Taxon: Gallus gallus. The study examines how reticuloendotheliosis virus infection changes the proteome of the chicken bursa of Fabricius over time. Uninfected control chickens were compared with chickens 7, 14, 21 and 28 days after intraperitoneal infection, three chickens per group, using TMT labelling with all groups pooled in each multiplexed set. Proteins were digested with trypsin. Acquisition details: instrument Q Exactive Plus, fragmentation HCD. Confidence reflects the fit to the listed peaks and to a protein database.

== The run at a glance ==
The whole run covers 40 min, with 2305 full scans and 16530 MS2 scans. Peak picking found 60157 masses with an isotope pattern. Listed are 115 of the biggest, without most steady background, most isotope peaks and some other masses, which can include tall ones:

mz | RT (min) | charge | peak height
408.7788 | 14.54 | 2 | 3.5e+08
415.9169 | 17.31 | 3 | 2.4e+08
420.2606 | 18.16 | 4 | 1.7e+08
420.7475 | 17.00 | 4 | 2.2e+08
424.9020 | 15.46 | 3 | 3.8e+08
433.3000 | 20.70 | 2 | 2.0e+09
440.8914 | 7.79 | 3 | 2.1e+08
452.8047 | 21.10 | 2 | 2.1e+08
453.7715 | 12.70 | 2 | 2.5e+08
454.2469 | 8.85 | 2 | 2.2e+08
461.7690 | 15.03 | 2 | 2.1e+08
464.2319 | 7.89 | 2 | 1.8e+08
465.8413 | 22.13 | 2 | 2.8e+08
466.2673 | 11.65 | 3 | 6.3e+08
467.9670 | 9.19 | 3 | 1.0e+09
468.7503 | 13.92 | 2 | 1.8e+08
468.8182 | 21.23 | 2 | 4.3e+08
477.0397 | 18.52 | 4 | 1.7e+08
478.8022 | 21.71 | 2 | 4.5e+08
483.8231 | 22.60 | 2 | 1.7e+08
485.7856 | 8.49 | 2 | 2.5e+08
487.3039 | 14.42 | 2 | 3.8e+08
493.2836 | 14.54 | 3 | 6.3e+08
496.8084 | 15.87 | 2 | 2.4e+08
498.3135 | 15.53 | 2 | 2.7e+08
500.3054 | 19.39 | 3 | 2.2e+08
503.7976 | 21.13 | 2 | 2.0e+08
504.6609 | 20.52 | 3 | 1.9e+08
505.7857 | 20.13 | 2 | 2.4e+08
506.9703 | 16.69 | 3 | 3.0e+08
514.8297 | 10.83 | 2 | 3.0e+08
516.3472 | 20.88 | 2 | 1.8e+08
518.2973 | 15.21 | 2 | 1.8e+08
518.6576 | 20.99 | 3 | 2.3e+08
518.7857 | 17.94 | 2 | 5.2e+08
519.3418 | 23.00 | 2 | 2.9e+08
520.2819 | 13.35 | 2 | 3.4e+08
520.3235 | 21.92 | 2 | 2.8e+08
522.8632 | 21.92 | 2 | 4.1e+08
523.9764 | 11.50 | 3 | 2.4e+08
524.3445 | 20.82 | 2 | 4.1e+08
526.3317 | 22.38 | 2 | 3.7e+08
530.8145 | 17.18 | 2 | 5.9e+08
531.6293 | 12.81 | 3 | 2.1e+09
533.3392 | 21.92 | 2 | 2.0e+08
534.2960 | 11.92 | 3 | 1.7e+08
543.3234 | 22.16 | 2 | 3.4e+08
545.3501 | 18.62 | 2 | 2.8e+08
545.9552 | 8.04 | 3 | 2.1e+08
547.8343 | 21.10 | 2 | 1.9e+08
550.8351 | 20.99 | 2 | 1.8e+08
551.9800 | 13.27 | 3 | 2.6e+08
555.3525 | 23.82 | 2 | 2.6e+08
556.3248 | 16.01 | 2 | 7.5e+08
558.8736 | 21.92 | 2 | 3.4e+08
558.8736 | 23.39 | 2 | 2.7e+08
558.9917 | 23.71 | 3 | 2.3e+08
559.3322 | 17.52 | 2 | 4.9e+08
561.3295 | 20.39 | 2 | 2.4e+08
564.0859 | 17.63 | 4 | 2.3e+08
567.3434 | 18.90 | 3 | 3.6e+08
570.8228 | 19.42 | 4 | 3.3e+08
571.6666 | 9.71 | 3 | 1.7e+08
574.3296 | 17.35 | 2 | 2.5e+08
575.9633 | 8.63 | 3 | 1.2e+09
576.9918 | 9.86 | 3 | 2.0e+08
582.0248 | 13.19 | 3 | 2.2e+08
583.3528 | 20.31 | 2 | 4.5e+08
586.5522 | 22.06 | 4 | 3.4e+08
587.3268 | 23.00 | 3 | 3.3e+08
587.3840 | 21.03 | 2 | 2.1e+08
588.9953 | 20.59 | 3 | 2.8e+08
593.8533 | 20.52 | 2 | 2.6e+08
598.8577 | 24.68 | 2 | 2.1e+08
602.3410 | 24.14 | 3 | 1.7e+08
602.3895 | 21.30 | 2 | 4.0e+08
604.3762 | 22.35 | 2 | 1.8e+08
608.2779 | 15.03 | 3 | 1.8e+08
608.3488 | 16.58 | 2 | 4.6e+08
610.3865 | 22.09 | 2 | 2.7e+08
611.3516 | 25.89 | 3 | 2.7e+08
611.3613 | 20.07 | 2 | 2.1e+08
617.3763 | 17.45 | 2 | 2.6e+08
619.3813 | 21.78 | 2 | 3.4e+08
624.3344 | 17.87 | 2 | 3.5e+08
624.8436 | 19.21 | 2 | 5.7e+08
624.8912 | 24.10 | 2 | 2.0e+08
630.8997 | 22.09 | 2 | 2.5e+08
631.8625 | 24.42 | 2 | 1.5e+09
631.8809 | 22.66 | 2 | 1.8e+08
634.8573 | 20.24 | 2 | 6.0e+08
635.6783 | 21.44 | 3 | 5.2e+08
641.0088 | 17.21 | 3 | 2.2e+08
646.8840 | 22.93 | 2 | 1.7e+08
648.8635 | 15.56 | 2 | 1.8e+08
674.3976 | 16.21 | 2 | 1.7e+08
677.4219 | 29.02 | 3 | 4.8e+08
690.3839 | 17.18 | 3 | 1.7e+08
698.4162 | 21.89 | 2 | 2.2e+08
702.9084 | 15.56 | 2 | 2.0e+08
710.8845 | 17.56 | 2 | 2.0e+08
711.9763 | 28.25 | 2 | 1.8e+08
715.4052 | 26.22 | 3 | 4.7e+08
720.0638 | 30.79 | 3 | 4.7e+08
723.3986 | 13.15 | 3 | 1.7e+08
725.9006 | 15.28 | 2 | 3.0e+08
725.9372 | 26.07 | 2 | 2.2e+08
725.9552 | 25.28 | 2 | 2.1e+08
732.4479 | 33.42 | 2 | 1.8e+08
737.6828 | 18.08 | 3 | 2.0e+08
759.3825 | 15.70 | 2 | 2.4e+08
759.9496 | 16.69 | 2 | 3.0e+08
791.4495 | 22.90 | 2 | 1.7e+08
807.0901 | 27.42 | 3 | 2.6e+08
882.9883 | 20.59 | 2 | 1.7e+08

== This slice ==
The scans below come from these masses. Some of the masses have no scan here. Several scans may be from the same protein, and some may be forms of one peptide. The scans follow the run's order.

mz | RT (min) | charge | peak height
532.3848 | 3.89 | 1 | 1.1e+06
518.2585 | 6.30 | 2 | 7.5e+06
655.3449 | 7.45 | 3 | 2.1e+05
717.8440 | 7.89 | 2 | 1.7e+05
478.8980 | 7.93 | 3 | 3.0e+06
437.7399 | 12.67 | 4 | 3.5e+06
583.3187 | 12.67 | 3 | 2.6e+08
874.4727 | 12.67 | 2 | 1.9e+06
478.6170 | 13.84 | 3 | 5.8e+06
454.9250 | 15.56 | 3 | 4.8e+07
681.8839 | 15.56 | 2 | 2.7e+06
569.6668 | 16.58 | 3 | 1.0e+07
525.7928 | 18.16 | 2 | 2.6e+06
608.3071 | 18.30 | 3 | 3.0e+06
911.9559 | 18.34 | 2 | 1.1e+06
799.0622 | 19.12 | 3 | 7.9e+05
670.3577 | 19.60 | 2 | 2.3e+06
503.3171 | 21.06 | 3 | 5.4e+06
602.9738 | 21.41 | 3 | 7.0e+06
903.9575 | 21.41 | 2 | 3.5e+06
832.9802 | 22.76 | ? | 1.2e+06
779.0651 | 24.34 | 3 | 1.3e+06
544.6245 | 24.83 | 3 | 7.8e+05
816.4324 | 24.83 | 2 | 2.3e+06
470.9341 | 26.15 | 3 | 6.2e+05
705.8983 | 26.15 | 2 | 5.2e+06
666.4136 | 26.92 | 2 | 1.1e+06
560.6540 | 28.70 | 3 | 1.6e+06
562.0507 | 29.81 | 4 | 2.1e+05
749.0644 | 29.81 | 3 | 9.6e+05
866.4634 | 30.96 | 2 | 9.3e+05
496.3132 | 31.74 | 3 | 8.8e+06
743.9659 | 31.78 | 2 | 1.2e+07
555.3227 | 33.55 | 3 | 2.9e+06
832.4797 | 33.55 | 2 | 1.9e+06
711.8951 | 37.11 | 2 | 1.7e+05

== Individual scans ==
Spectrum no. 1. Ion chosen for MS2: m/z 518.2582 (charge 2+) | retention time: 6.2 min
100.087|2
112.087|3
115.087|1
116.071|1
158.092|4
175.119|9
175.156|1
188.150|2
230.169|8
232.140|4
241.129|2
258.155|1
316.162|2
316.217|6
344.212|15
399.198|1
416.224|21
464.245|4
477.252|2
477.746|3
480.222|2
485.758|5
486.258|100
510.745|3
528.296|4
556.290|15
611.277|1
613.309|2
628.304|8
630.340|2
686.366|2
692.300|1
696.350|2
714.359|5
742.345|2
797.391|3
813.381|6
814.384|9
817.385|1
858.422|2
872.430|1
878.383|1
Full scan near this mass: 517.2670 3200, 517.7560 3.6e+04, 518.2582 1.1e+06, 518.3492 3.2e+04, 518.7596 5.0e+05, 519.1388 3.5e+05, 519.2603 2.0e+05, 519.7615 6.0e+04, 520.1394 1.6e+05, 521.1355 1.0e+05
Peaks accounted for: 486.26 precursor-CH4SO++, 416.22 y_4-CH4SO+, 556.29 b_3+, 344.21 b_1+, 175.12 y_1+, 230.17 intact tag, 628.30 y_6-CH4SO+, 316.22 a_1+, 714.36 b_5+, 528.30 a_3+, 158.09 y_1-NH3+, 112.09 R-NH3 immonium, 797.39 b_6-CH4SO+, 613.31 b_4+, 480.22 y_4+, 686.37 a_5+, 696.35 b_5-H2O+, 692.30 y_6+, 258.16 y_2-CH4SO+
Proposed sequence: [TMT6plex]-NPDGTM[Oxidation]R (99%)

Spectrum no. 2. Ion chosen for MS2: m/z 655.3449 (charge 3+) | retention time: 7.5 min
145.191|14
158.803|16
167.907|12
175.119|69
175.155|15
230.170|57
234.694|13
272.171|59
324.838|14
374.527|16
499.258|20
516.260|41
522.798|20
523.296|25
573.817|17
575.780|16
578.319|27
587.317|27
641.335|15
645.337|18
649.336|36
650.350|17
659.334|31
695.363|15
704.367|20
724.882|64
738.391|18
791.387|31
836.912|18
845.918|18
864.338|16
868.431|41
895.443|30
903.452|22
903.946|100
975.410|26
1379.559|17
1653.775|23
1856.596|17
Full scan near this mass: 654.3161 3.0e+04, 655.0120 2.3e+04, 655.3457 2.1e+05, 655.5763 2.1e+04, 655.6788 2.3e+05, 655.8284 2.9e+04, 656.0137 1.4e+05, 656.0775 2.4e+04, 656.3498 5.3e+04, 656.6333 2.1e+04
Peaks accounted for: 175.12 y_1+, 724.88 y_11++, 230.17 intact tag, 516.26 b_3+, 649.34 precursor-H2O+++, 791.39 y_7+, 895.44 b_13++, 587.32 b_7++, 578.32 b_7-H2O++, 523.30 b_6++ iso1, 522.80 b_6++, 704.37 y_6+, 738.39 b_10++, 845.92 b_12++, 836.91 b_12-H2O++
Proposed sequence: [TMT6plex]-GNDK[TMT6plex]GNESQSQSVR (99%)

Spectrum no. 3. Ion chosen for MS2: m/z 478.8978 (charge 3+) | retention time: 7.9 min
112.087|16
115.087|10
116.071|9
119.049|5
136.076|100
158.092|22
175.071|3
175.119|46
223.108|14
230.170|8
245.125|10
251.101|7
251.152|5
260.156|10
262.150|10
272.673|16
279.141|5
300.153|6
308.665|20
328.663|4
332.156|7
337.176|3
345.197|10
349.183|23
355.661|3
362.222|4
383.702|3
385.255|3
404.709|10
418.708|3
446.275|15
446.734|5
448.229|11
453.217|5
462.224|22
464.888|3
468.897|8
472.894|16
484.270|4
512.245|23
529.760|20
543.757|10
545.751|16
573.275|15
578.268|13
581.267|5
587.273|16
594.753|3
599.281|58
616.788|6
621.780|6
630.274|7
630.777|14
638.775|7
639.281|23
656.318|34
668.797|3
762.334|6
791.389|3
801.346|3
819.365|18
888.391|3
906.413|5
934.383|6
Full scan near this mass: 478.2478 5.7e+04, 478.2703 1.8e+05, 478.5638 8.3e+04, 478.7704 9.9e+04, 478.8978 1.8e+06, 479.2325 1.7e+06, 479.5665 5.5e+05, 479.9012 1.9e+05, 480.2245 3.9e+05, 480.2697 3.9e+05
Peaks accounted for: 136.08 Y immonium, 599.28 y_5+, 175.12 y_1+, 656.32 b_4-NH3+, 512.25 y_4+, 349.18 y_3+, 158.09 y_1-NH3+, 462.22 b_6++, 308.67 b_3++, 819.37 y_7+, 472.89 precursor-H2O+++, 587.27 b_8++, 545.75 y_9++, 112.09 R-NH3 immonium, 223.11 internal YS-CO, 578.27 b_8-H2O++, 262.15 y_2+, 543.76 b_7++, 345.20 b_1+, 245.13 y_2-NH3+, 230.17 intact tag, 251.10 internal YS, 332.16 y_3-NH3+, 621.78 b_9-H2O++, 300.15 b_3-NH3++, 762.33 y_6+, 934.38 y_8+, 906.41 b_6-NH3+, 581.27 y_5-H2O+, 453.22 b_6-H2O++, 251.15 b_2++, 484.27 b_2-NH3+, 328.66 b_4-NH3++, 418.71 b_5++, 175.07 internal SS, 801.35 y_7-H2O+, 337.18 b_4++
Proposed sequence: [TMT6plex]-DRDGYSYSSR (99%)

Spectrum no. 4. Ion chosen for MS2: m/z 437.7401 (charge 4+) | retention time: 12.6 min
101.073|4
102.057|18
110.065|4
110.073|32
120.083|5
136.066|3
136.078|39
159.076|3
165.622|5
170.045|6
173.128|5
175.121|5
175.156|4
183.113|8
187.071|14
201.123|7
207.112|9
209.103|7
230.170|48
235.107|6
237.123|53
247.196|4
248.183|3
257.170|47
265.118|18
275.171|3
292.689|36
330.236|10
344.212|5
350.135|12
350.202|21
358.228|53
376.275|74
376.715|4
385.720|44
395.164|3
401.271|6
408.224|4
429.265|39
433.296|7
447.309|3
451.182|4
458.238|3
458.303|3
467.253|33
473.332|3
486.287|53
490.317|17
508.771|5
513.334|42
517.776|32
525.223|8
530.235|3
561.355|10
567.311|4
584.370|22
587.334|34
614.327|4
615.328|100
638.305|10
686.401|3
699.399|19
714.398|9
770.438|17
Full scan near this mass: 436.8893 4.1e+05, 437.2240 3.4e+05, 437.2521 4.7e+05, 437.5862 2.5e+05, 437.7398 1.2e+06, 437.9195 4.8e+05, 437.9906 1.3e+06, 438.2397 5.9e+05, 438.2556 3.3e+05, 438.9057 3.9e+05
Peaks accounted for: 615.33 b_4+, 376.28 y_1+, 358.23 b_1+, 237.12 internal TY-CO, 486.29 b_3+, 230.17 intact tag, 257.17 y_2++, 385.72 y_5++, 513.33 y_2+, 136.08 Y immonium, 429.27 b_2+, 292.69 y_3++, 587.33 a_4+, 467.25 y_6++, 110.07 H immonium, 517.78 y_7++, 584.37 y_3+, 350.20 y_4++, 699.40 y_4+, 265.12 internal TY, 770.44 y_5+, 187.07 internal GE, 350.14 internal YAD, 330.24 a_1+, 207.11 internal YA-CO, 714.40 b_5+, 183.11 internal VT-H2O, 201.12 internal VT, 209.10 internal AH, 401.27 a_2+, 235.11 internal YA, 173.13 internal VT-CO, 508.77 y_7-H2O++, 376.72 y_5-H2O++, 567.31 y_8++, 451.18 internal TYAD, 159.08 internal GE-CO, 395.16 internal ADAH, 686.40 a_5+
Proposed sequence: [TMT6plex]-QAGEVTYADAHK[TMT6plex] (99%)

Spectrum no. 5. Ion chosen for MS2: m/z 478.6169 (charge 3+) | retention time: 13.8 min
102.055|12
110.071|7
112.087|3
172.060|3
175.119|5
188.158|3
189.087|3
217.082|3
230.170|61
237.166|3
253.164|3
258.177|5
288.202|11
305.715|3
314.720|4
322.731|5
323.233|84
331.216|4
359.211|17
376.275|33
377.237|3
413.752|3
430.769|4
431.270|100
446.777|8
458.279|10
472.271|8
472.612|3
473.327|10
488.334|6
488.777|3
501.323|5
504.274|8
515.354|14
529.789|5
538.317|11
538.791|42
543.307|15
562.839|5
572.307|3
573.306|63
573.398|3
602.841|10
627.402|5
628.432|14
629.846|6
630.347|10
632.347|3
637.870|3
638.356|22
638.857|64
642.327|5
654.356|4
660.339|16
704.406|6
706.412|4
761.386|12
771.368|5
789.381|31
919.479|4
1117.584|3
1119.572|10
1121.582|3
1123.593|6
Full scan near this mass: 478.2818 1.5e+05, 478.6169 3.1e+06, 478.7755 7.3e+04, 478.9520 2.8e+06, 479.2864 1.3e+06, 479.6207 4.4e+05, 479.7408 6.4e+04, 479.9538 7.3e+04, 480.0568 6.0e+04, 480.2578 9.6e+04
Peaks accounted for: 431.27 y_5++, 323.23 y_3++, 573.31 b_3+, 230.17 intact tag, 376.28 y_1+, 789.38 b_5+, 359.21 b_1+, 660.34 b_4+, 628.43 y_3-NH3+, 515.35 y_2-NH3+, 102.06 E immonium, 761.39 a_5+, 538.32 y_7++, 458.28 b_2+, 771.37 b_5-H2O+, 529.79 b_7++, 258.18 y_2-NH3++, 642.33 b_4-H2O+, 331.22 a_1+, 314.72 y_3-NH3++, 112.09 R-NH3 immonium, 217.08 internal SE, 632.35 a_4+, 472.61 precursor-H2O+++, 189.09 internal SE-CO
Proposed sequence: [TMT6plex]-EVDSELRK[TMT6plex] (99%)

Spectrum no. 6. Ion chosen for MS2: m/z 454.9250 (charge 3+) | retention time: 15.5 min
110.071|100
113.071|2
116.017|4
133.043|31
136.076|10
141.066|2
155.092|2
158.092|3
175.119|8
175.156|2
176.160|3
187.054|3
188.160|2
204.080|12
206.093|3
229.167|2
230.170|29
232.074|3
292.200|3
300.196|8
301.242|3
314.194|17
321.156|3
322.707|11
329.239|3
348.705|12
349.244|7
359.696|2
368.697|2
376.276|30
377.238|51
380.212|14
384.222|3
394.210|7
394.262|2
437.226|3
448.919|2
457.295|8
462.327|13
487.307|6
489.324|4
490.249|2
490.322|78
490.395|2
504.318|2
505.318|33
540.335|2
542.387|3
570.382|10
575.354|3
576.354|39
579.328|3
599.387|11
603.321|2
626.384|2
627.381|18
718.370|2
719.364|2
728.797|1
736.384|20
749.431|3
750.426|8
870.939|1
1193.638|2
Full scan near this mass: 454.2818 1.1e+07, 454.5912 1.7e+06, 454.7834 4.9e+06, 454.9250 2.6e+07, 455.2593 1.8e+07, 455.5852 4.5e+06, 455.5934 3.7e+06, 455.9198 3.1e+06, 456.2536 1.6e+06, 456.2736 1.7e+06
Peaks accounted for: 110.07 H immonium, 490.32 b_2+, 377.24 b_1+, 576.35 y_3+, 505.32 y_2+, 133.04 C(cam) immonium, 376.28 y_1+, 230.17 intact tag, 736.38 y_4+, 627.38 b_3+, 314.19 b_3++, 462.33 a_2+, 204.08 internal C[Carbamidomethyl]A-CO, 599.39 a_3+, 349.24 a_1+, 394.21 b_4++, 487.31 y_2-H2O+, 232.07 internal C[Carbamidomethyl]A, 437.23 y_5++, 719.36 y_4-NH3+, 368.70 y_4++, 448.92 precursor-H2O+++, 718.37 y_4-H2O+
Proposed sequence: [TMT6plex]-FLHC[Carbamidomethyl]AEK[TMT6plex] (99%)

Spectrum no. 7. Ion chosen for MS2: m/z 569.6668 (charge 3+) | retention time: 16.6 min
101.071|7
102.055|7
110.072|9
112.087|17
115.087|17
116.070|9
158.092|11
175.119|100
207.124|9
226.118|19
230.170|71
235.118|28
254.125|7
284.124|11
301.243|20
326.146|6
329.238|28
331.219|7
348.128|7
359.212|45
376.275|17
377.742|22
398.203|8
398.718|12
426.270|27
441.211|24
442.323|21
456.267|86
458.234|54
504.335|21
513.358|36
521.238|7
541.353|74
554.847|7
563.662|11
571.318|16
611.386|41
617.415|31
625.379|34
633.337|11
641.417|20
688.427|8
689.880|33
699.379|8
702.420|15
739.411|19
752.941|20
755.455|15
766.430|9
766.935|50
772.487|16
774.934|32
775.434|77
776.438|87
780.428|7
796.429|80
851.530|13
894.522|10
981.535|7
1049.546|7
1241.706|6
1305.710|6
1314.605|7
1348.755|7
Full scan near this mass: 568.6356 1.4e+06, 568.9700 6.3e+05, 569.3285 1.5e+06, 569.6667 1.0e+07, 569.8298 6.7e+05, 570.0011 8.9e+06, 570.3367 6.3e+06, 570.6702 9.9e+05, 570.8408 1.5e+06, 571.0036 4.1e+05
Peaks accounted for: 175.12 y_1+, 796.43 y_7+, 230.17 intact tag, 458.23 y_4+, 766.94 b_12++, 513.36 b_3+, 625.38 b_9++, 689.88 y_12++, 329.24 b_1+, 441.21 y_4-NH3+, 442.32 b_2+, 301.24 a_1+, 641.42 b_4+, 112.09 R-NH3 immonium, 571.32 y_5+, 755.46 b_5+, 702.42 b_11++, 398.72 y_7++, 158.09 y_1-NH3+, 563.66 precursor-H2O+++, 633.34 y_11++, 284.12 internal PGE, 699.38 y_6+, 1049.55 y_9-NH3+, 102.06 E immonium, 101.07 Q immonium
Proposed sequence: [TMT6plex]-VLAQNRPQLPGER (99%)

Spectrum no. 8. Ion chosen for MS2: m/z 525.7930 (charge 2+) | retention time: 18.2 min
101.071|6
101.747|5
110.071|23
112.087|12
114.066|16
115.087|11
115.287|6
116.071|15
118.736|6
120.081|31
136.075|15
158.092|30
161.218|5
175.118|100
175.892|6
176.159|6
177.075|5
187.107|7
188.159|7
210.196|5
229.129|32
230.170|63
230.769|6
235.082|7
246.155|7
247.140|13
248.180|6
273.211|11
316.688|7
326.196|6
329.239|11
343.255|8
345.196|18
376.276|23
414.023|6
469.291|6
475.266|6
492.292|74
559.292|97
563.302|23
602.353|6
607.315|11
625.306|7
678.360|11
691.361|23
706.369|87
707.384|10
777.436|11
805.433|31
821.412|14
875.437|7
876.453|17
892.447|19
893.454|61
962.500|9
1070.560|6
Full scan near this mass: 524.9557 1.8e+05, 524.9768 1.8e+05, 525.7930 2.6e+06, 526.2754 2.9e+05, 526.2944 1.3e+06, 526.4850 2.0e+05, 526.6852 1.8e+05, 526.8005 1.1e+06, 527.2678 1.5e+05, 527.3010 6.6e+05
Peaks accounted for: 175.12 y_1+, 559.29 b_3+, 706.37 b_4+, 492.29 y_4+, 230.17 intact tag, 229.13 y_2-NH3+, 120.08 F immonium, 805.43 b_5+, 158.09 y_1-NH3+, 345.20 b_1+, 876.45 b_6+, 112.09 R-NH3 immonium, 777.44 a_5+, 607.32 y_5+, 678.36 a_4+, 246.16 y_2+, 475.27 y_4-NH3+
Proposed sequence: [TMT6plex]-DVDFVAR (98%)

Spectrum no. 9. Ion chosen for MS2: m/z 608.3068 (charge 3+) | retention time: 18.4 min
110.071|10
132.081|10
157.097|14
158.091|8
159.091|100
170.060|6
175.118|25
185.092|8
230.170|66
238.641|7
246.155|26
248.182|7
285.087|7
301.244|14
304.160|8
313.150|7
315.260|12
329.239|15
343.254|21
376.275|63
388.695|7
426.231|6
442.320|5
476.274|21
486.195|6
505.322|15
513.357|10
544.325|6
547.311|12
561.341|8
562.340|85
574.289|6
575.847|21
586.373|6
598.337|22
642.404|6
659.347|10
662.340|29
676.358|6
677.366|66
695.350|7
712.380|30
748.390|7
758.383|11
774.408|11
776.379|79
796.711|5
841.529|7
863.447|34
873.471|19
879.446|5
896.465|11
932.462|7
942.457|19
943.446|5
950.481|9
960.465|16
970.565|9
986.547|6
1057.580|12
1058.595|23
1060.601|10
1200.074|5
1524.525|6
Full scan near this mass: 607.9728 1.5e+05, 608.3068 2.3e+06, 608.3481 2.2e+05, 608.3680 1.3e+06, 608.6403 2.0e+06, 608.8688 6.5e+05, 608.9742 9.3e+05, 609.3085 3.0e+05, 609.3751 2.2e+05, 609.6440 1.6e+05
Peaks accounted for: 159.09 W immonium, 562.34 y_3+, 776.38 b_5+, 677.37 y_4+, 230.17 intact tag, 376.28 y_1+, 863.45 y_5+, 712.38 b_5-CH4SO+, 662.34 b_4+, 598.34 b_4-CH4SO+, 476.27 b_2+, 942.46 b_7-H2O+, 960.47 b_7+, 329.24 b_1+, 505.32 y_2+, 301.24 a_1+, 157.10 internal PS-CO, 547.31 b_3+, 896.47 b_7-CH4SO+, 950.48 y_6+, 185.09 internal PS, 748.39 a_5+, 932.46 y_6-H2O+, 544.33 y_3-H2O+, 486.20 internal PSWD, 943.45 b_7-NH3+
Proposed sequence: [TMT6plex]-VM[Oxidation]ADNPSWDGEK[TMT6plex] (99%)

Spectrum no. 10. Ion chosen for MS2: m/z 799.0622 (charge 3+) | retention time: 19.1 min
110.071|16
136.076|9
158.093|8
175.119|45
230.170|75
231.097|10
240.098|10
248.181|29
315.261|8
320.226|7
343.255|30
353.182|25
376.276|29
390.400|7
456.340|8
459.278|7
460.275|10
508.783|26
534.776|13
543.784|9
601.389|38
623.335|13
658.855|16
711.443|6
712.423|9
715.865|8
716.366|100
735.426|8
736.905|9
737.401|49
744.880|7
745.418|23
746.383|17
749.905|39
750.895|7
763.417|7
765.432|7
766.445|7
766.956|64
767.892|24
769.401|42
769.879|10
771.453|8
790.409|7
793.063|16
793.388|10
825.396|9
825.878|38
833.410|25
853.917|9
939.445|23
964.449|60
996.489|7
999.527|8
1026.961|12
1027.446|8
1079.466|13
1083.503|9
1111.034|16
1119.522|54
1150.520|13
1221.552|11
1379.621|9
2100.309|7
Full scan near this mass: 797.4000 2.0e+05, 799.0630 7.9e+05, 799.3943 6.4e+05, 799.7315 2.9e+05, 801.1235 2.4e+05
Peaks accounted for: 716.37 b_12++, 230.17 intact tag, 964.45 y_10+, 175.12 y_1+, 825.88 y_17++, 343.26 b_1+, 508.78 b_7++, 833.41 y_9+, 939.45 b_18++, 746.38 y_8+, 658.86 b_11++, 793.06 precursor-H2O+++, 1111.03 b_21++, 623.34 b_10++, 1079.47 y_11+, 1150.52 y_12+, 1026.96 y_21++, 1221.55 y_13+, 231.10 internal TE, 793.39 precursor-NH3+++, 543.78 b_8-NH3++, 853.92 b_15++, 1379.62 y_15+, 825.40 b_14++, 999.53 b_7-NH3+, 315.26 a_1+, 456.34 b_2+, 158.09 y_1-NH3+
Proposed sequence: [TMT6plex]-LLSSDRDSAAADMSGGGGLTER (99%)

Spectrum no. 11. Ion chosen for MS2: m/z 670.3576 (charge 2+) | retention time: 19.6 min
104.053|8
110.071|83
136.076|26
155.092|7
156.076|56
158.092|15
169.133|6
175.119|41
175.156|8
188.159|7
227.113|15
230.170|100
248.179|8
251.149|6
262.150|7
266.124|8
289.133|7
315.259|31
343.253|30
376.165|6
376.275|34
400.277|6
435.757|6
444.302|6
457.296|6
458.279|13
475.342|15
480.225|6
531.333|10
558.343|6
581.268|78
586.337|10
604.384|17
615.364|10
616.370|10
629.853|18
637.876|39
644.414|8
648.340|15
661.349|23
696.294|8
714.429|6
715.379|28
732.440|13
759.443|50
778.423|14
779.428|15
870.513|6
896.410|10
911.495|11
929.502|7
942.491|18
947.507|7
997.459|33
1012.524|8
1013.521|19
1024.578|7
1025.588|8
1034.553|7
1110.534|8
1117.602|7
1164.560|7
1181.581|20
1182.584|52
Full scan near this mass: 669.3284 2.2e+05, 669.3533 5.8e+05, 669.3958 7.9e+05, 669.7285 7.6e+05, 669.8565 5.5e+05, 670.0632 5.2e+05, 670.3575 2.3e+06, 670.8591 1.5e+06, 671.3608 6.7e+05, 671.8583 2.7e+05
Peaks accounted for: 230.17 intact tag, 581.27 y_5+, 759.44 b_5+, 175.12 y_1+, 997.46 y_9+, 315.26 a_1+, 343.25 b_1+, 661.35 precursor-H2O++, 158.09 y_1-NH3+, 531.33 b_3+, 896.41 y_8+, 104.05 M immonium, 644.41 b_4+, 696.29 y_6+, 929.50 b_7-H2O+, 289.13 y_2-NH3+, 1034.55 b_8+, 480.23 y_4+, 444.30 b_2+, 376.17 y_3-NH3+
Proposed sequence: [TMT6plex]-ITSLDTSSMR (99%)

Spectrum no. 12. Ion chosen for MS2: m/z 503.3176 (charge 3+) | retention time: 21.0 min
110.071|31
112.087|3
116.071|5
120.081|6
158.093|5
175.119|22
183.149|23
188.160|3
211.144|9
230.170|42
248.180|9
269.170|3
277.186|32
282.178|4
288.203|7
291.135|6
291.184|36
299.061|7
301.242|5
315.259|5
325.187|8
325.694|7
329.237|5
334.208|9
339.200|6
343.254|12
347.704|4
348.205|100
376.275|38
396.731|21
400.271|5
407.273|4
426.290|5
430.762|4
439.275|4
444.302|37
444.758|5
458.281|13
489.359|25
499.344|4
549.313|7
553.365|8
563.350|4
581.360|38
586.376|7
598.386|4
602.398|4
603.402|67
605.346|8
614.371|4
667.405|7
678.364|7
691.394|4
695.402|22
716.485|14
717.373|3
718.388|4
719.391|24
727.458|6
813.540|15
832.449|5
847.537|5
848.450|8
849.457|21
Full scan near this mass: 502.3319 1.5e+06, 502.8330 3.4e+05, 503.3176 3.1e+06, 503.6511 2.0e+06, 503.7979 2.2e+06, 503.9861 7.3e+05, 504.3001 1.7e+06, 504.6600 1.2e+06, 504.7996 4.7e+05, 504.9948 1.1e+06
Peaks accounted for: 348.21 b_4++, 603.40 y_3+, 230.17 intact tag, 581.36 b_3+, 376.28 y_1+, 444.30 b_2+, 291.18 b_3++, 110.07 H immonium, 489.36 y_2+, 183.15 internal PL-CO, 695.40 b_4+, 396.73 b_5++, 813.54 y_5+, 716.49 y_4+, 343.25 b_1+, 211.14 internal PL, 325.19 internal NPL, 553.37 a_3+, 586.38 y_3-NH3+, 667.41 a_4+, 339.20 b_4-H2O++, 444.76 b_6-NH3++, 426.29 b_2-H2O+, 315.26 a_1+, 407.27 y_5++, 563.35 b_3-H2O+, 282.18 b_3-H2O++
Proposed sequence: [TMT6plex]-LTHNPLNLK[TMT6plex] (99%)

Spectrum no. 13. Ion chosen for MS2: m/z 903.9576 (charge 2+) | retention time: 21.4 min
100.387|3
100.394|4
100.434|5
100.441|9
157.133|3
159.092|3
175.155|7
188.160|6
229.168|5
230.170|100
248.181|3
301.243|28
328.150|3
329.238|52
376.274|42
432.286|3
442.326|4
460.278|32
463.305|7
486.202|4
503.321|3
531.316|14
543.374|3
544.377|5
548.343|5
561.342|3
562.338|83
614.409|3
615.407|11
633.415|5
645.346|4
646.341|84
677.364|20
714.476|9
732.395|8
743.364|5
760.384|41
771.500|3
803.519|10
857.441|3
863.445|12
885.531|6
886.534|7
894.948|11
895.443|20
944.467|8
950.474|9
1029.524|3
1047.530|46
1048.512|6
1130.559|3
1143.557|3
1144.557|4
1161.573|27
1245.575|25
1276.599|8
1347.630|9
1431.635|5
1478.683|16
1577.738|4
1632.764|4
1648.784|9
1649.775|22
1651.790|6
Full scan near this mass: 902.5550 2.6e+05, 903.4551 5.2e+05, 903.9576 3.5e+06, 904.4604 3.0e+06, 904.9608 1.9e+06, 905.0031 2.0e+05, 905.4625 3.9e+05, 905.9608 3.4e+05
Compared with scan 9, the neutral mass is about 16.00 Da lighter. Shared peaks include scan 9's b_1+, y_1+, y_3+, y_4+, y_5+ and y_6+. Shifted by that mass: that scan's b_2+ to 460.28, b_3+ to 531.32, b_4+ to 646.34, b_5+ to 760.38, b_7+ to 944.47.
Peaks accounted for: 230.17 intact tag, 646.34 b_4+, 562.34 y_3+, 329.24 b_1+, 1047.53 y_7+, 376.27 y_1+, 760.38 b_5+, 460.28 b_2+, 301.24 a_1+, 1161.57 y_8+, 1245.58 b_9+, 895.44 precursor-NH3++, 677.36 y_4+, 1478.68 y_11+, 531.32 b_3+, 863.45 y_5+, 894.95 precursor-H2O++, 1347.63 y_10+, 950.47 y_6+, 1276.60 y_9+, 944.47 b_7+, 1431.64 b_11+, 743.36 b_5-NH3+, 1144.56 y_8-H2O+ iso1, 857.44 b_6+, 432.29 a_2+, 1143.56 y_8-H2O+, 1029.52 y_7-H2O+, 159.09 W immonium, 503.32 a_3+
Proposed sequence: [TMT6plex]-VMADNPSWDGEK[TMT6plex] (99%)

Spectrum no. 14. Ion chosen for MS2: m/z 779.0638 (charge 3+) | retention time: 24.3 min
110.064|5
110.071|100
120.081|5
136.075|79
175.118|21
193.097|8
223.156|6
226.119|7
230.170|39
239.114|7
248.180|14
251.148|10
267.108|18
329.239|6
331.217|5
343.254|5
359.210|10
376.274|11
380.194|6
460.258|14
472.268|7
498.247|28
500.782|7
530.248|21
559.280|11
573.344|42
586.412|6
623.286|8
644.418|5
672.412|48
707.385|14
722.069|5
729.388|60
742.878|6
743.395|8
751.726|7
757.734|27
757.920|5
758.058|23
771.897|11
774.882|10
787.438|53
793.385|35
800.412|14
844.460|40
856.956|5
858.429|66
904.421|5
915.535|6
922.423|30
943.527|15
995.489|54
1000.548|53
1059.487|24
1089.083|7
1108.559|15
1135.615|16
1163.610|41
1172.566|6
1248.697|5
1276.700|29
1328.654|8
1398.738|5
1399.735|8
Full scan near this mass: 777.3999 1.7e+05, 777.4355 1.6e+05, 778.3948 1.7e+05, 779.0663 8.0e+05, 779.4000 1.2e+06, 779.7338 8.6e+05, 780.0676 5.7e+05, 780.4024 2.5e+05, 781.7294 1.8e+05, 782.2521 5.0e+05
Peaks accounted for: 110.07 H immonium, 136.08 Y immonium, 858.43 y_8-CH4SO+, 729.39 y_7-CH4SO+, 995.49 y_9-CH4SO+, 1000.55 b_8+, 787.44 b_5+, 672.41 b_4+, 573.34 b_3+, 1163.61 b_9+, 844.46 b_6+, 230.17 intact tag, 793.39 y_7+, 922.42 y_8+, 1276.70 b_10+, 498.25 y_9-CH4SO++, 757.73 precursor-CH4SO+++, 1059.49 y_9+, 530.25 y_9++, 175.12 y_1+, 267.11 internal HE, 1135.62 a_9+, 943.53 b_7+, 707.39 b_11++, 460.26 b_2+, 800.41 b_13++, 771.90 b_12++, 559.28 y_5-CH4SO+, 251.15 internal LH, 774.88 y_14++, 359.21 b_1+, 623.29 y_5+, 1328.65 y_12-CH4SO+, 239.11 internal HE-CO, 223.16 internal LH-CO, 915.54 a_7+, 380.19 internal LHE, 1172.57 y_10+, 742.88 y_14-CH4SO++, 331.22 a_1+, 904.42 y_8-H2O+, 856.96 b_14++, 644.42 a_4+, 1248.70 a_10+
Proposed sequence: [TMT6plex]-ETLVN[Deamidated]GVGYLHEGLTAM[Oxidation]ER (99%)

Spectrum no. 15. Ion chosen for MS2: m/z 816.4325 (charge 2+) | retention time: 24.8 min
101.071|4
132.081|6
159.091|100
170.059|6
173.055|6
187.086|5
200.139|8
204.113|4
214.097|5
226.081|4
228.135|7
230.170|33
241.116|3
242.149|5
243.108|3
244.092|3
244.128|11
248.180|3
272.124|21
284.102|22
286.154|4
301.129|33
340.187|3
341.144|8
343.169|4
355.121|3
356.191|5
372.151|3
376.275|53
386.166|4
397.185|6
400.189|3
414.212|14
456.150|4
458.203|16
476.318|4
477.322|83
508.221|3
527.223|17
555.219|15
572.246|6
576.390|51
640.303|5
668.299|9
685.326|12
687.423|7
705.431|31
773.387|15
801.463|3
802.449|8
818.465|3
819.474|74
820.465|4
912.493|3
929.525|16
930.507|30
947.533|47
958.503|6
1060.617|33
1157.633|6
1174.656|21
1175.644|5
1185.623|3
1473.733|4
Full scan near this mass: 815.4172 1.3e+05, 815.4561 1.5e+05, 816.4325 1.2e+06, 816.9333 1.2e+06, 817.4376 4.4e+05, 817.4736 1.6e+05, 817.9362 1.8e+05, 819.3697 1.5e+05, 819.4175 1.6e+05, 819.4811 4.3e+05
Peaks accounted for: 159.09 W immonium, 477.32 y_2+, 819.47 y_5+, 376.28 y_1+, 576.39 y_3+, 947.53 y_6+, 230.17 intact tag, 1060.62 y_7+, 301.13 internal WN, 705.43 y_4+, 930.51 y_6-NH3+, 272.12 b_3+, 1174.66 y_8+, 929.53 y_6-H2O+, 458.20 b_4+, 555.22 b_5-NH3+, 414.21 internal WNL, 685.33 b_6+, 244.13 a_3+, 668.30 b_6-NH3+, 200.14 internal NL-CO, 802.45 y_5-NH3+, 228.14 internal NL, 687.42 y_4-H2O+, 173.06 b_2+, 572.25 b_5+, 1157.63 y_8-NH3+, 356.19 internal NLQ, 242.15 internal LQ, 286.15 internal VW, 101.07 Q immonium, 226.08 internal NE-H2O, 372.15 internal QNE, 243.11 internal QN, 244.09 internal NE, 801.46 y_5-H2O+
Proposed sequence: DGVWNLQNEVTK[TMT6plex] (99%)

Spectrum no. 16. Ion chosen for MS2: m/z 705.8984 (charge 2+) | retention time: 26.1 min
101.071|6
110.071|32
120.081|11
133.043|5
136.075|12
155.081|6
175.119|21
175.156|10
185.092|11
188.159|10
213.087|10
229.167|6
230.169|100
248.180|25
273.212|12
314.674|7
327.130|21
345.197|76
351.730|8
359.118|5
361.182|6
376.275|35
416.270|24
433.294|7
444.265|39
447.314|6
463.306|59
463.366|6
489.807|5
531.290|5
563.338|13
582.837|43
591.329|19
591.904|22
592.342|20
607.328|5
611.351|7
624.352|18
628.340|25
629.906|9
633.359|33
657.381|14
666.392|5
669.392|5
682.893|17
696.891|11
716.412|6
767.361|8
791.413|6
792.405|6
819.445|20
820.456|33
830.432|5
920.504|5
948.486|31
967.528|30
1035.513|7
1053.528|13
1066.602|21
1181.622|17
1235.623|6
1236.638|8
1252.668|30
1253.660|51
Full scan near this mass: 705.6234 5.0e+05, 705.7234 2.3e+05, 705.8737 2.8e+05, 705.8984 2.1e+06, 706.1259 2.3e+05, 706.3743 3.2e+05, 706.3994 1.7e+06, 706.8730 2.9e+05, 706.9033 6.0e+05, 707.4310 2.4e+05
Peaks accounted for: 230.17 intact tag, 345.20 b_1+, 463.31 y_2+, 444.27 b_2+, 376.28 y_1+, 820.46 y_5+, 948.49 b_6+, 967.53 y_6+, 416.27 a_2+, 1066.60 y_7+, 819.45 b_5+, 591.33 b_3+, 563.34 a_3+, 120.08 F immonium, 696.89 precursor-H2O++, 1035.51 b_7+
Proposed sequence: [TMT6plex]-DVFDLESK[TMT6plex] (99%)

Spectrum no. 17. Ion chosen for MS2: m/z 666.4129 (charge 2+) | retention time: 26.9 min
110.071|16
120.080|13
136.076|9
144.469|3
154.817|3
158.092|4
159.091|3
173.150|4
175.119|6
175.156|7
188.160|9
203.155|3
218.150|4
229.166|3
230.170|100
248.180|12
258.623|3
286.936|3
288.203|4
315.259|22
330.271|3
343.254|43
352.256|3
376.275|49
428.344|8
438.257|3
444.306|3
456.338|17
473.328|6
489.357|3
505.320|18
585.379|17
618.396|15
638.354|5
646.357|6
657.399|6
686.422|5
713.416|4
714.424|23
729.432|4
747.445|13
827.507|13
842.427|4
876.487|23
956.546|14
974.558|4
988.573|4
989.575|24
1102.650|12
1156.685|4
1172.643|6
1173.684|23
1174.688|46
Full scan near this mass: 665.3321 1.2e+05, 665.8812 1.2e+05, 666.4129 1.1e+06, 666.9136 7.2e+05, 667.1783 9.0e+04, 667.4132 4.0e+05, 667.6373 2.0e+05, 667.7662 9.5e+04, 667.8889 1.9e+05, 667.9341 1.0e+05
Peaks accounted for: 230.17 intact tag, 376.28 y_1+, 343.25 b_1+, 989.58 y_6+, 876.49 y_5+, 714.42 b_4+, 315.26 a_1+, 505.32 y_2+, 585.38 b_3+, 456.34 b_2+, 618.40 y_3+, 956.55 b_6+, 827.51 b_5+, 747.45 y_4+, 428.34 a_2+, 729.43 y_4-H2O+
Proposed sequence: [TMT6plex]-LLEEIEK[TMT6plex] (30%); else [TMT6plex]-ILEELEK[TMT6plex] (30%); else [TMT6plex]-IIEELEK[TMT6plex] (20%); else [TMT6plex]-LIEELEK[TMT6plex] (5%)

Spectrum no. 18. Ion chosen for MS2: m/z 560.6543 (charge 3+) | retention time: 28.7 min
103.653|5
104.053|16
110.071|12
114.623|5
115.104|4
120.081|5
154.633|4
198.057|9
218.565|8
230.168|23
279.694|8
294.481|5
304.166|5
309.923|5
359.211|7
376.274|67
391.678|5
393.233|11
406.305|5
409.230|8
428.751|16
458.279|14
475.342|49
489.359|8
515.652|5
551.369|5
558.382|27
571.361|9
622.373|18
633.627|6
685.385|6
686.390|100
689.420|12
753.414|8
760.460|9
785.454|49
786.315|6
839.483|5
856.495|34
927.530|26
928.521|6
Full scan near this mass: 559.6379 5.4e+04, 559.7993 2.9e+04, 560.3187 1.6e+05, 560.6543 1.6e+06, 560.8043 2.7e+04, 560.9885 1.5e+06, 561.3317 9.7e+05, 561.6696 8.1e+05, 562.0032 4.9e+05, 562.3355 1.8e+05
Peaks accounted for: 686.39 b_4+, 376.27 y_1+, 475.34 y_2+, 785.45 b_5+, 856.50 b_6+, 927.53 b_7+, 230.17 intact tag, 622.37 y_3+, 104.05 M immonium, 458.28 b_2+, 689.42 y_4-CH4SO+, 571.36 b_3+, 753.41 y_4+, 359.21 b_1+
Proposed sequence: [TMT6plex]-EVLDVAAMM[Oxidation]VK[TMT6plex] (95%)

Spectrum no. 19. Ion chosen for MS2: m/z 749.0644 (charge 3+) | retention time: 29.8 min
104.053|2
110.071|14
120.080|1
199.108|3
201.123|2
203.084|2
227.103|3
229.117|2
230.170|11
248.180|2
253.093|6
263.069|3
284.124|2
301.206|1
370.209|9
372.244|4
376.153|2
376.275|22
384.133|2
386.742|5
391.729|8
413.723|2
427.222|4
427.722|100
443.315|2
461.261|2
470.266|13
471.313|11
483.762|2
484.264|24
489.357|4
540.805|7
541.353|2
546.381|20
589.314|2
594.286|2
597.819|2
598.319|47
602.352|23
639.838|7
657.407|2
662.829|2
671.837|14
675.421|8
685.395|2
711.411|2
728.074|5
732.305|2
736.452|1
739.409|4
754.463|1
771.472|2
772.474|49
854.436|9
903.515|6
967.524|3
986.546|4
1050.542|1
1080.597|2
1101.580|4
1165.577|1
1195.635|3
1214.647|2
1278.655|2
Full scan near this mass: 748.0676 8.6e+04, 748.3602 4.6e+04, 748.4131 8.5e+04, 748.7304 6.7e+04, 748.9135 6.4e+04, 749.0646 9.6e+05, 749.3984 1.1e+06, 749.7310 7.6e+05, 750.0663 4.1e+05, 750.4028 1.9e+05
Peaks accounted for: 427.72 b_6++, 772.47 y_5+, 598.32 b_9++, 484.26 b_7++, 602.35 b_4+, 376.28 y_1+, 546.38 y_3+, 671.84 b_10++, 110.07 H immonium, 471.31 b_3+, 230.17 intact tag, 370.21 b_5++, 854.44 b_6+, 675.42 y_4+, 540.81 b_8++, 639.84 y_9++, 253.09 internal HD, 903.52 y_6+, 386.74 y_5++, 372.24 b_2+, 1101.58 y_8-CH4SO+, 739.41 b_5+, 489.36 y_2+, 986.55 y_7-CH4SO+, 199.11 internal PE-CO, 967.52 b_7+, 1195.64 b_9+, 263.07 internal DM[Oxidation], 227.10 internal PE, 284.12 internal PEG, 376.15 internal LDM[Oxidation], 657.41 y_4-H2O+, 1278.66 y_9+, 229.12 internal DI, 589.31 b_9-H2O++, 711.41 a_5+, 1080.60 b_8+, 662.83 b_10-H2O++, 104.05 M immonium, 384.13 internal MHD, 443.32 a_3+, 201.12 internal DI-CO, 754.46 y_5-H2O+, 1165.58 y_8+, 301.21 b_1+, 1050.54 y_7+
Proposed sequence: [TMT6plex]-AAVMHDILDM[Oxidation]MPEGIK[TMT6plex] (99%)

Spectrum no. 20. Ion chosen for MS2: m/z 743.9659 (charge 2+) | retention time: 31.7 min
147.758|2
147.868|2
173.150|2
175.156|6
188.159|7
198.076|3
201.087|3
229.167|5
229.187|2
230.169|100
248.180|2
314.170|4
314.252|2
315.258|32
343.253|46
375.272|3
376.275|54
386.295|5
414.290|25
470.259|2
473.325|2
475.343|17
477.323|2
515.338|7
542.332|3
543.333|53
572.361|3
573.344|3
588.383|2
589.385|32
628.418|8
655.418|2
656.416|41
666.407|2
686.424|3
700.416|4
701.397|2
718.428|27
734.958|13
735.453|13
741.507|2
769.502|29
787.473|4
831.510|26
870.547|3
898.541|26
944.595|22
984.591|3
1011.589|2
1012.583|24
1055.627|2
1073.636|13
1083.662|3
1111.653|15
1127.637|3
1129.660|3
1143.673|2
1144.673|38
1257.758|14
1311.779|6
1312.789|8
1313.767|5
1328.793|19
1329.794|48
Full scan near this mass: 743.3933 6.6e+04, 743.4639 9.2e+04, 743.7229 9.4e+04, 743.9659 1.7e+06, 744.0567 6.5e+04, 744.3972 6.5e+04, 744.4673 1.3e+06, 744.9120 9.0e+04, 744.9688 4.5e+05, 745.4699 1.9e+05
Peaks accounted for: 230.17 intact tag, 376.28 y_1+, 543.33 b_3+, 343.25 b_1+, 656.42 b_4+, 1144.67 y_8+, 315.26 a_1+, 589.39 y_3+, 769.50 b_5+, 718.43 y_4+, 898.54 b_6+, 831.51 y_5+, 414.29 b_2+, 1012.58 b_7+, 944.60 y_6+, 475.34 y_2+, 1111.65 b_8+, 735.45 precursor-NH3++, 1073.64 y_7+, 734.96 precursor-H2O++, 628.42 a_4+, 515.34 a_3+, 386.30 a_2+, 700.42 y_4-H2O+, 314.17 internal AEL, 984.59 a_7+, 1083.66 a_8+, 201.09 internal AE, 870.55 a_6+, 572.36 y_3-NH3+, 1127.64 y_8-NH3+, 1055.63 y_7-H2O+, 741.51 a_5+, 701.40 y_4-NH3+, 470.26 internal LLEN
Proposed sequence: [TMT6plex]-IAELLENVK[TMT6plex] (99%)

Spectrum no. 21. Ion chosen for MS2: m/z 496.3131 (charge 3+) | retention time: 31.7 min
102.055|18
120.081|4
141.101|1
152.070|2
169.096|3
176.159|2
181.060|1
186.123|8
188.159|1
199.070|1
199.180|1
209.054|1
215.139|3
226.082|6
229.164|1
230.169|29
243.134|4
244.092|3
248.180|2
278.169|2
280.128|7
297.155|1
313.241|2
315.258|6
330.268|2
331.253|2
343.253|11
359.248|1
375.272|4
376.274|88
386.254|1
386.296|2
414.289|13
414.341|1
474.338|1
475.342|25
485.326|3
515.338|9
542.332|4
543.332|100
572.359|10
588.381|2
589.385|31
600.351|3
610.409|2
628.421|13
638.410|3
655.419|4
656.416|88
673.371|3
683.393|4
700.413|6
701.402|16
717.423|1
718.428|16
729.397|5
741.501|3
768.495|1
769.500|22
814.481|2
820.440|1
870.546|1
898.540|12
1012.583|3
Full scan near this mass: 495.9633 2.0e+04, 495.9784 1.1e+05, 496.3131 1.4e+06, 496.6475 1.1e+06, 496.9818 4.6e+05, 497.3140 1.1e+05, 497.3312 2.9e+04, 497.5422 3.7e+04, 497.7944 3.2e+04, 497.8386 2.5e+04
The same neutral mass as scan 20, in a different charge state and at about the same time. Recurring here: scan 20's b_4+, b_5+, b_6+, b_7+, y_1+, y_2+, y_3+ and y_4+.
Peaks accounted for: 543.33 b_3+, 376.27 y_1+, 656.42 b_4+, 589.39 y_3+, 230.17 intact tag, 475.34 y_2+, 769.50 b_5+, 102.06 E immonium, 701.40 y_4-NH3+, 718.43 y_4+, 414.29 b_2+, 628.42 a_4+, 898.54 b_6+, 343.25 b_1+, 572.36 y_3-NH3+, 515.34 a_3+, 315.26 a_1+, 226.08 internal EN-H2O, 700.41 y_4-H2O+, 243.13 internal EL, 244.09 internal EN, 215.14 internal EL-CO, 1012.58 b_7+, 638.41 b_4-H2O+, 741.50 a_5+, 814.48 y_5-NH3+, 386.30 a_2+, 359.25 y_1-NH3+, 870.55 a_6+
Proposed sequence: [TMT6plex]-IAELLENVK[TMT6plex] (99%)

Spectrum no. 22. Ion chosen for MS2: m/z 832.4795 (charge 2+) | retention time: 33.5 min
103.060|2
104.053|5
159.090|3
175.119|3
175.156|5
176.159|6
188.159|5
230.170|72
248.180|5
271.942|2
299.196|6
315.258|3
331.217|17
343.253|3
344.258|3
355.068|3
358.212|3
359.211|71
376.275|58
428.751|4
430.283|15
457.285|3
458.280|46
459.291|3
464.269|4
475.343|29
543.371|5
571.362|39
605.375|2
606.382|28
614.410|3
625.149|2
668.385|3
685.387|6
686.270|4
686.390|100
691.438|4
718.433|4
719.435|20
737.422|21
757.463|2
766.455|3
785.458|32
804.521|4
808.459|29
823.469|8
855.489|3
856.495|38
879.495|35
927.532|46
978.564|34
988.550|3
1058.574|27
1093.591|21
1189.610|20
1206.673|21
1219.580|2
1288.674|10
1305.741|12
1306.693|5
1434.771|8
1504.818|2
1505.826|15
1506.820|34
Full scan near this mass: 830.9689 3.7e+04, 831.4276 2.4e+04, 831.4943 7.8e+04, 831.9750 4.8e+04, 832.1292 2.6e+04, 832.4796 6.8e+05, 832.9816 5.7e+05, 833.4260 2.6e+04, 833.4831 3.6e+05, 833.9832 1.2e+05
Against scan 18, the neutral mass is about 16.00 Da lighter. Recurring here: that scan's b_2+, b_3+, b_4+, b_5+, b_6+, b_7+, y_1+ and y_2+. Shifted by that mass: that scan's y_3+ to 606.38, y_4+ to 737.42.
Peaks accounted for: 686.39 b_4+, 230.17 intact tag, 359.21 b_1+, 376.28 y_1+, 458.28 b_2+, 927.53 b_7+, 571.36 b_3+, 856.50 b_6+, 879.50 y_6+, 978.56 y_7+, 785.46 b_5+, 808.46 y_5+, 475.34 y_2+, 606.38 y_3+, 1058.57 b_8+, 1206.67 y_9+, 737.42 y_4+, 1093.59 y_8+, 1189.61 b_9+, 331.22 a_1+, 430.28 a_2+, 1305.74 y_10+, 1288.67 b_10+, 823.47 precursor-H2O++, 543.37 a_3+, 104.05 M immonium, 668.39 b_4-H2O+, 757.46 a_5+
Proposed sequence: [TMT6plex]-EVLDVAAMMVK[TMT6plex] (99%)

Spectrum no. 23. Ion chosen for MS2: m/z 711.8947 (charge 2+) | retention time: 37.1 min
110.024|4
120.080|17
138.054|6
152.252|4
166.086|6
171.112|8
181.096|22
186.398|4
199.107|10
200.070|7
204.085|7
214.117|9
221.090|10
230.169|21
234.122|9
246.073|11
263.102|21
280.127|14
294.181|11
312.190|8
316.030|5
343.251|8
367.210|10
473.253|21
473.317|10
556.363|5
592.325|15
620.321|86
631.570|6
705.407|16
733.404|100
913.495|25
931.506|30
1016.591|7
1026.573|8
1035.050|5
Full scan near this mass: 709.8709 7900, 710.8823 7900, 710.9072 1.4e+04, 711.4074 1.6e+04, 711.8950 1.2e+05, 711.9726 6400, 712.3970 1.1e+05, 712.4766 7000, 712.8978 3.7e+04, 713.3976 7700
Peaks accounted for: no ion series assigned
Proposed sequence: unidentified

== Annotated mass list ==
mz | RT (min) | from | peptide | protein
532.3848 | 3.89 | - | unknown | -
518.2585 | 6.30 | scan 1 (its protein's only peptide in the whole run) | [TMT6plex]-NPDGTM[Oxidation]R | AKR1A1 (rests on one peptide)
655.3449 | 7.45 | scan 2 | [TMT6plex]-GNDK[TMT6plex]GNESQSQSVR | TOE1
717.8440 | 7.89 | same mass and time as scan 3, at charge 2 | [TMT6plex]-DRDGYSYSSR | RRM domain-containing protein (Q5ZJ59)
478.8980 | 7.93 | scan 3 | [TMT6plex]-DRDGYSYSSR | RRM domain-containing protein (Q5ZJ59)
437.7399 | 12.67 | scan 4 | [TMT6plex]-QAGEVTYADAHK[TMT6plex] | RRM domain-containing protein (Q5ZJ59)
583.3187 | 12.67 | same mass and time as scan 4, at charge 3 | [TMT6plex]-QAGEVTYADAHK[TMT6plex] | RRM domain-containing protein (Q5ZJ59)
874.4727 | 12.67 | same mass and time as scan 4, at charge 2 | [TMT6plex]-QAGEVTYADAHK[TMT6plex] | RRM domain-containing protein (Q5ZJ59)
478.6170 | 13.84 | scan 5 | [TMT6plex]-EVDSELRK[TMT6plex] | RPAP3
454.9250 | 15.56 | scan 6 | [TMT6plex]-FLHC[Carbamidomethyl]AEK[TMT6plex] | SNRNP200
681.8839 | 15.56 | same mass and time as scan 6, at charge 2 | [TMT6plex]-FLHC[Carbamidomethyl]AEK[TMT6plex] | SNRNP200
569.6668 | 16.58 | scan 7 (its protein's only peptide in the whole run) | [TMT6plex]-VLAQNRPQLPGER | Latent transforming growth factor beta binding protein 4 (A0A8V0Y7C6) (rests on one peptide)
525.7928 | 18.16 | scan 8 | [TMT6plex]-DVDFVAR | N4BP1
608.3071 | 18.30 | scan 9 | [TMT6plex]-VM[Oxidation]ADNPSWDGEK[TMT6plex] | PRPF8
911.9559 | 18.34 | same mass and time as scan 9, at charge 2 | [TMT6plex]-VM[Oxidation]ADNPSWDGEK[TMT6plex] | PRPF8
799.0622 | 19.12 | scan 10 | [TMT6plex]-LLSSDRDSAAADMSGGGGLTER | CCDC186
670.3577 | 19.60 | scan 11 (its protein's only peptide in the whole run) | [TMT6plex]-ITSLDTSSMR | NCOA2 (rests on one peptide)
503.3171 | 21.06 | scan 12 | [TMT6plex]-LTHNPLNLK[TMT6plex] | RPAP3
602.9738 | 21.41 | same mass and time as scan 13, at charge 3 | [TMT6plex]-VMADNPSWDGEK[TMT6plex] | PRPF8
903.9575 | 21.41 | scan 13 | [TMT6plex]-VMADNPSWDGEK[TMT6plex] | PRPF8
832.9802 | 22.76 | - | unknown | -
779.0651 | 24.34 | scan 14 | [TMT6plex]-ETLVN[Deamidated]GVGYLHEGLTAM[Oxidation]ER | SNRNP200
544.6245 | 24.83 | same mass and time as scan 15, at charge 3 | DGVWNLQNEVTK[TMT6plex] | PRPF8
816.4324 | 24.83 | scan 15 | DGVWNLQNEVTK[TMT6plex] | PRPF8
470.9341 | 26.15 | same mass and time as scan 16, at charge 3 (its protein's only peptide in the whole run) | [TMT6plex]-DVFDLESK[TMT6plex] | DDX10 (rests on one peptide)
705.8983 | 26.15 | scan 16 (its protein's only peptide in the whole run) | [TMT6plex]-DVFDLESK[TMT6plex] | DDX10 (rests on one peptide)
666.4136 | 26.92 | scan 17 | [TMT6plex]-LLEEIEK[TMT6plex] (I or L uncertain) | N4BP1
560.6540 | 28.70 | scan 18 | [TMT6plex]-EVLDVAAMM[Oxidation]VK[TMT6plex] | METAP1
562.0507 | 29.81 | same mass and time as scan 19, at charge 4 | [TMT6plex]-AAVMHDILDM[Oxidation]MPEGIK[TMT6plex] | PRPF8
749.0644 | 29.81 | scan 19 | [TMT6plex]-AAVMHDILDM[Oxidation]MPEGIK[TMT6plex] | PRPF8
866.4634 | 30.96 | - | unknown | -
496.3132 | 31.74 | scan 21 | [TMT6plex]-IAELLENVK[TMT6plex] | USP10
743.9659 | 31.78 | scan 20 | [TMT6plex]-IAELLENVK[TMT6plex] | USP10
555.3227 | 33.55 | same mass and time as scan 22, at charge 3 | [TMT6plex]-EVLDVAAMMVK[TMT6plex] | METAP1
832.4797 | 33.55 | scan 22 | [TMT6plex]-EVLDVAAMMVK[TMT6plex] | METAP1
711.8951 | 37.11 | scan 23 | unknown | -

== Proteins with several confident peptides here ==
- Scans 3 and 4: 2 peptides of RRM domain-containing protein (RCJMB04_20j14, Q5ZJ59). These scans cover residues 76-85 and 133-144 of its 348 residues.
- Scans 5 and 12: 2 peptides of RNA polymerase II-associated protein 3 (RPAP3, Q5ZKQ3). These scans cover residues 37-44 and 425-433 of its 665 residues.
- Scans 6 and 14: 2 peptides of Activating signal cointegrator 1 complex subunit 3 (SNRNP200, A0A8V0Z655). These scans cover residues 1589-1595 and 1611-1629 of its 2109 residues.
- Scans 8 and 17: 2 peptides of NEDD4-binding protein 1 (N4BP1, Q5ZLE9). These scans cover residues 398-404 and 534-540 of its 931 residues.
- Scans 9, 13, 15 and 19: 3 peptides of Pre-mRNA-processing-splicing factor 8 (PRPF8, A0A8V1ACE0). These scans cover residues 723-738, 1247-1258 and 2235-2246 of its 2371 residues.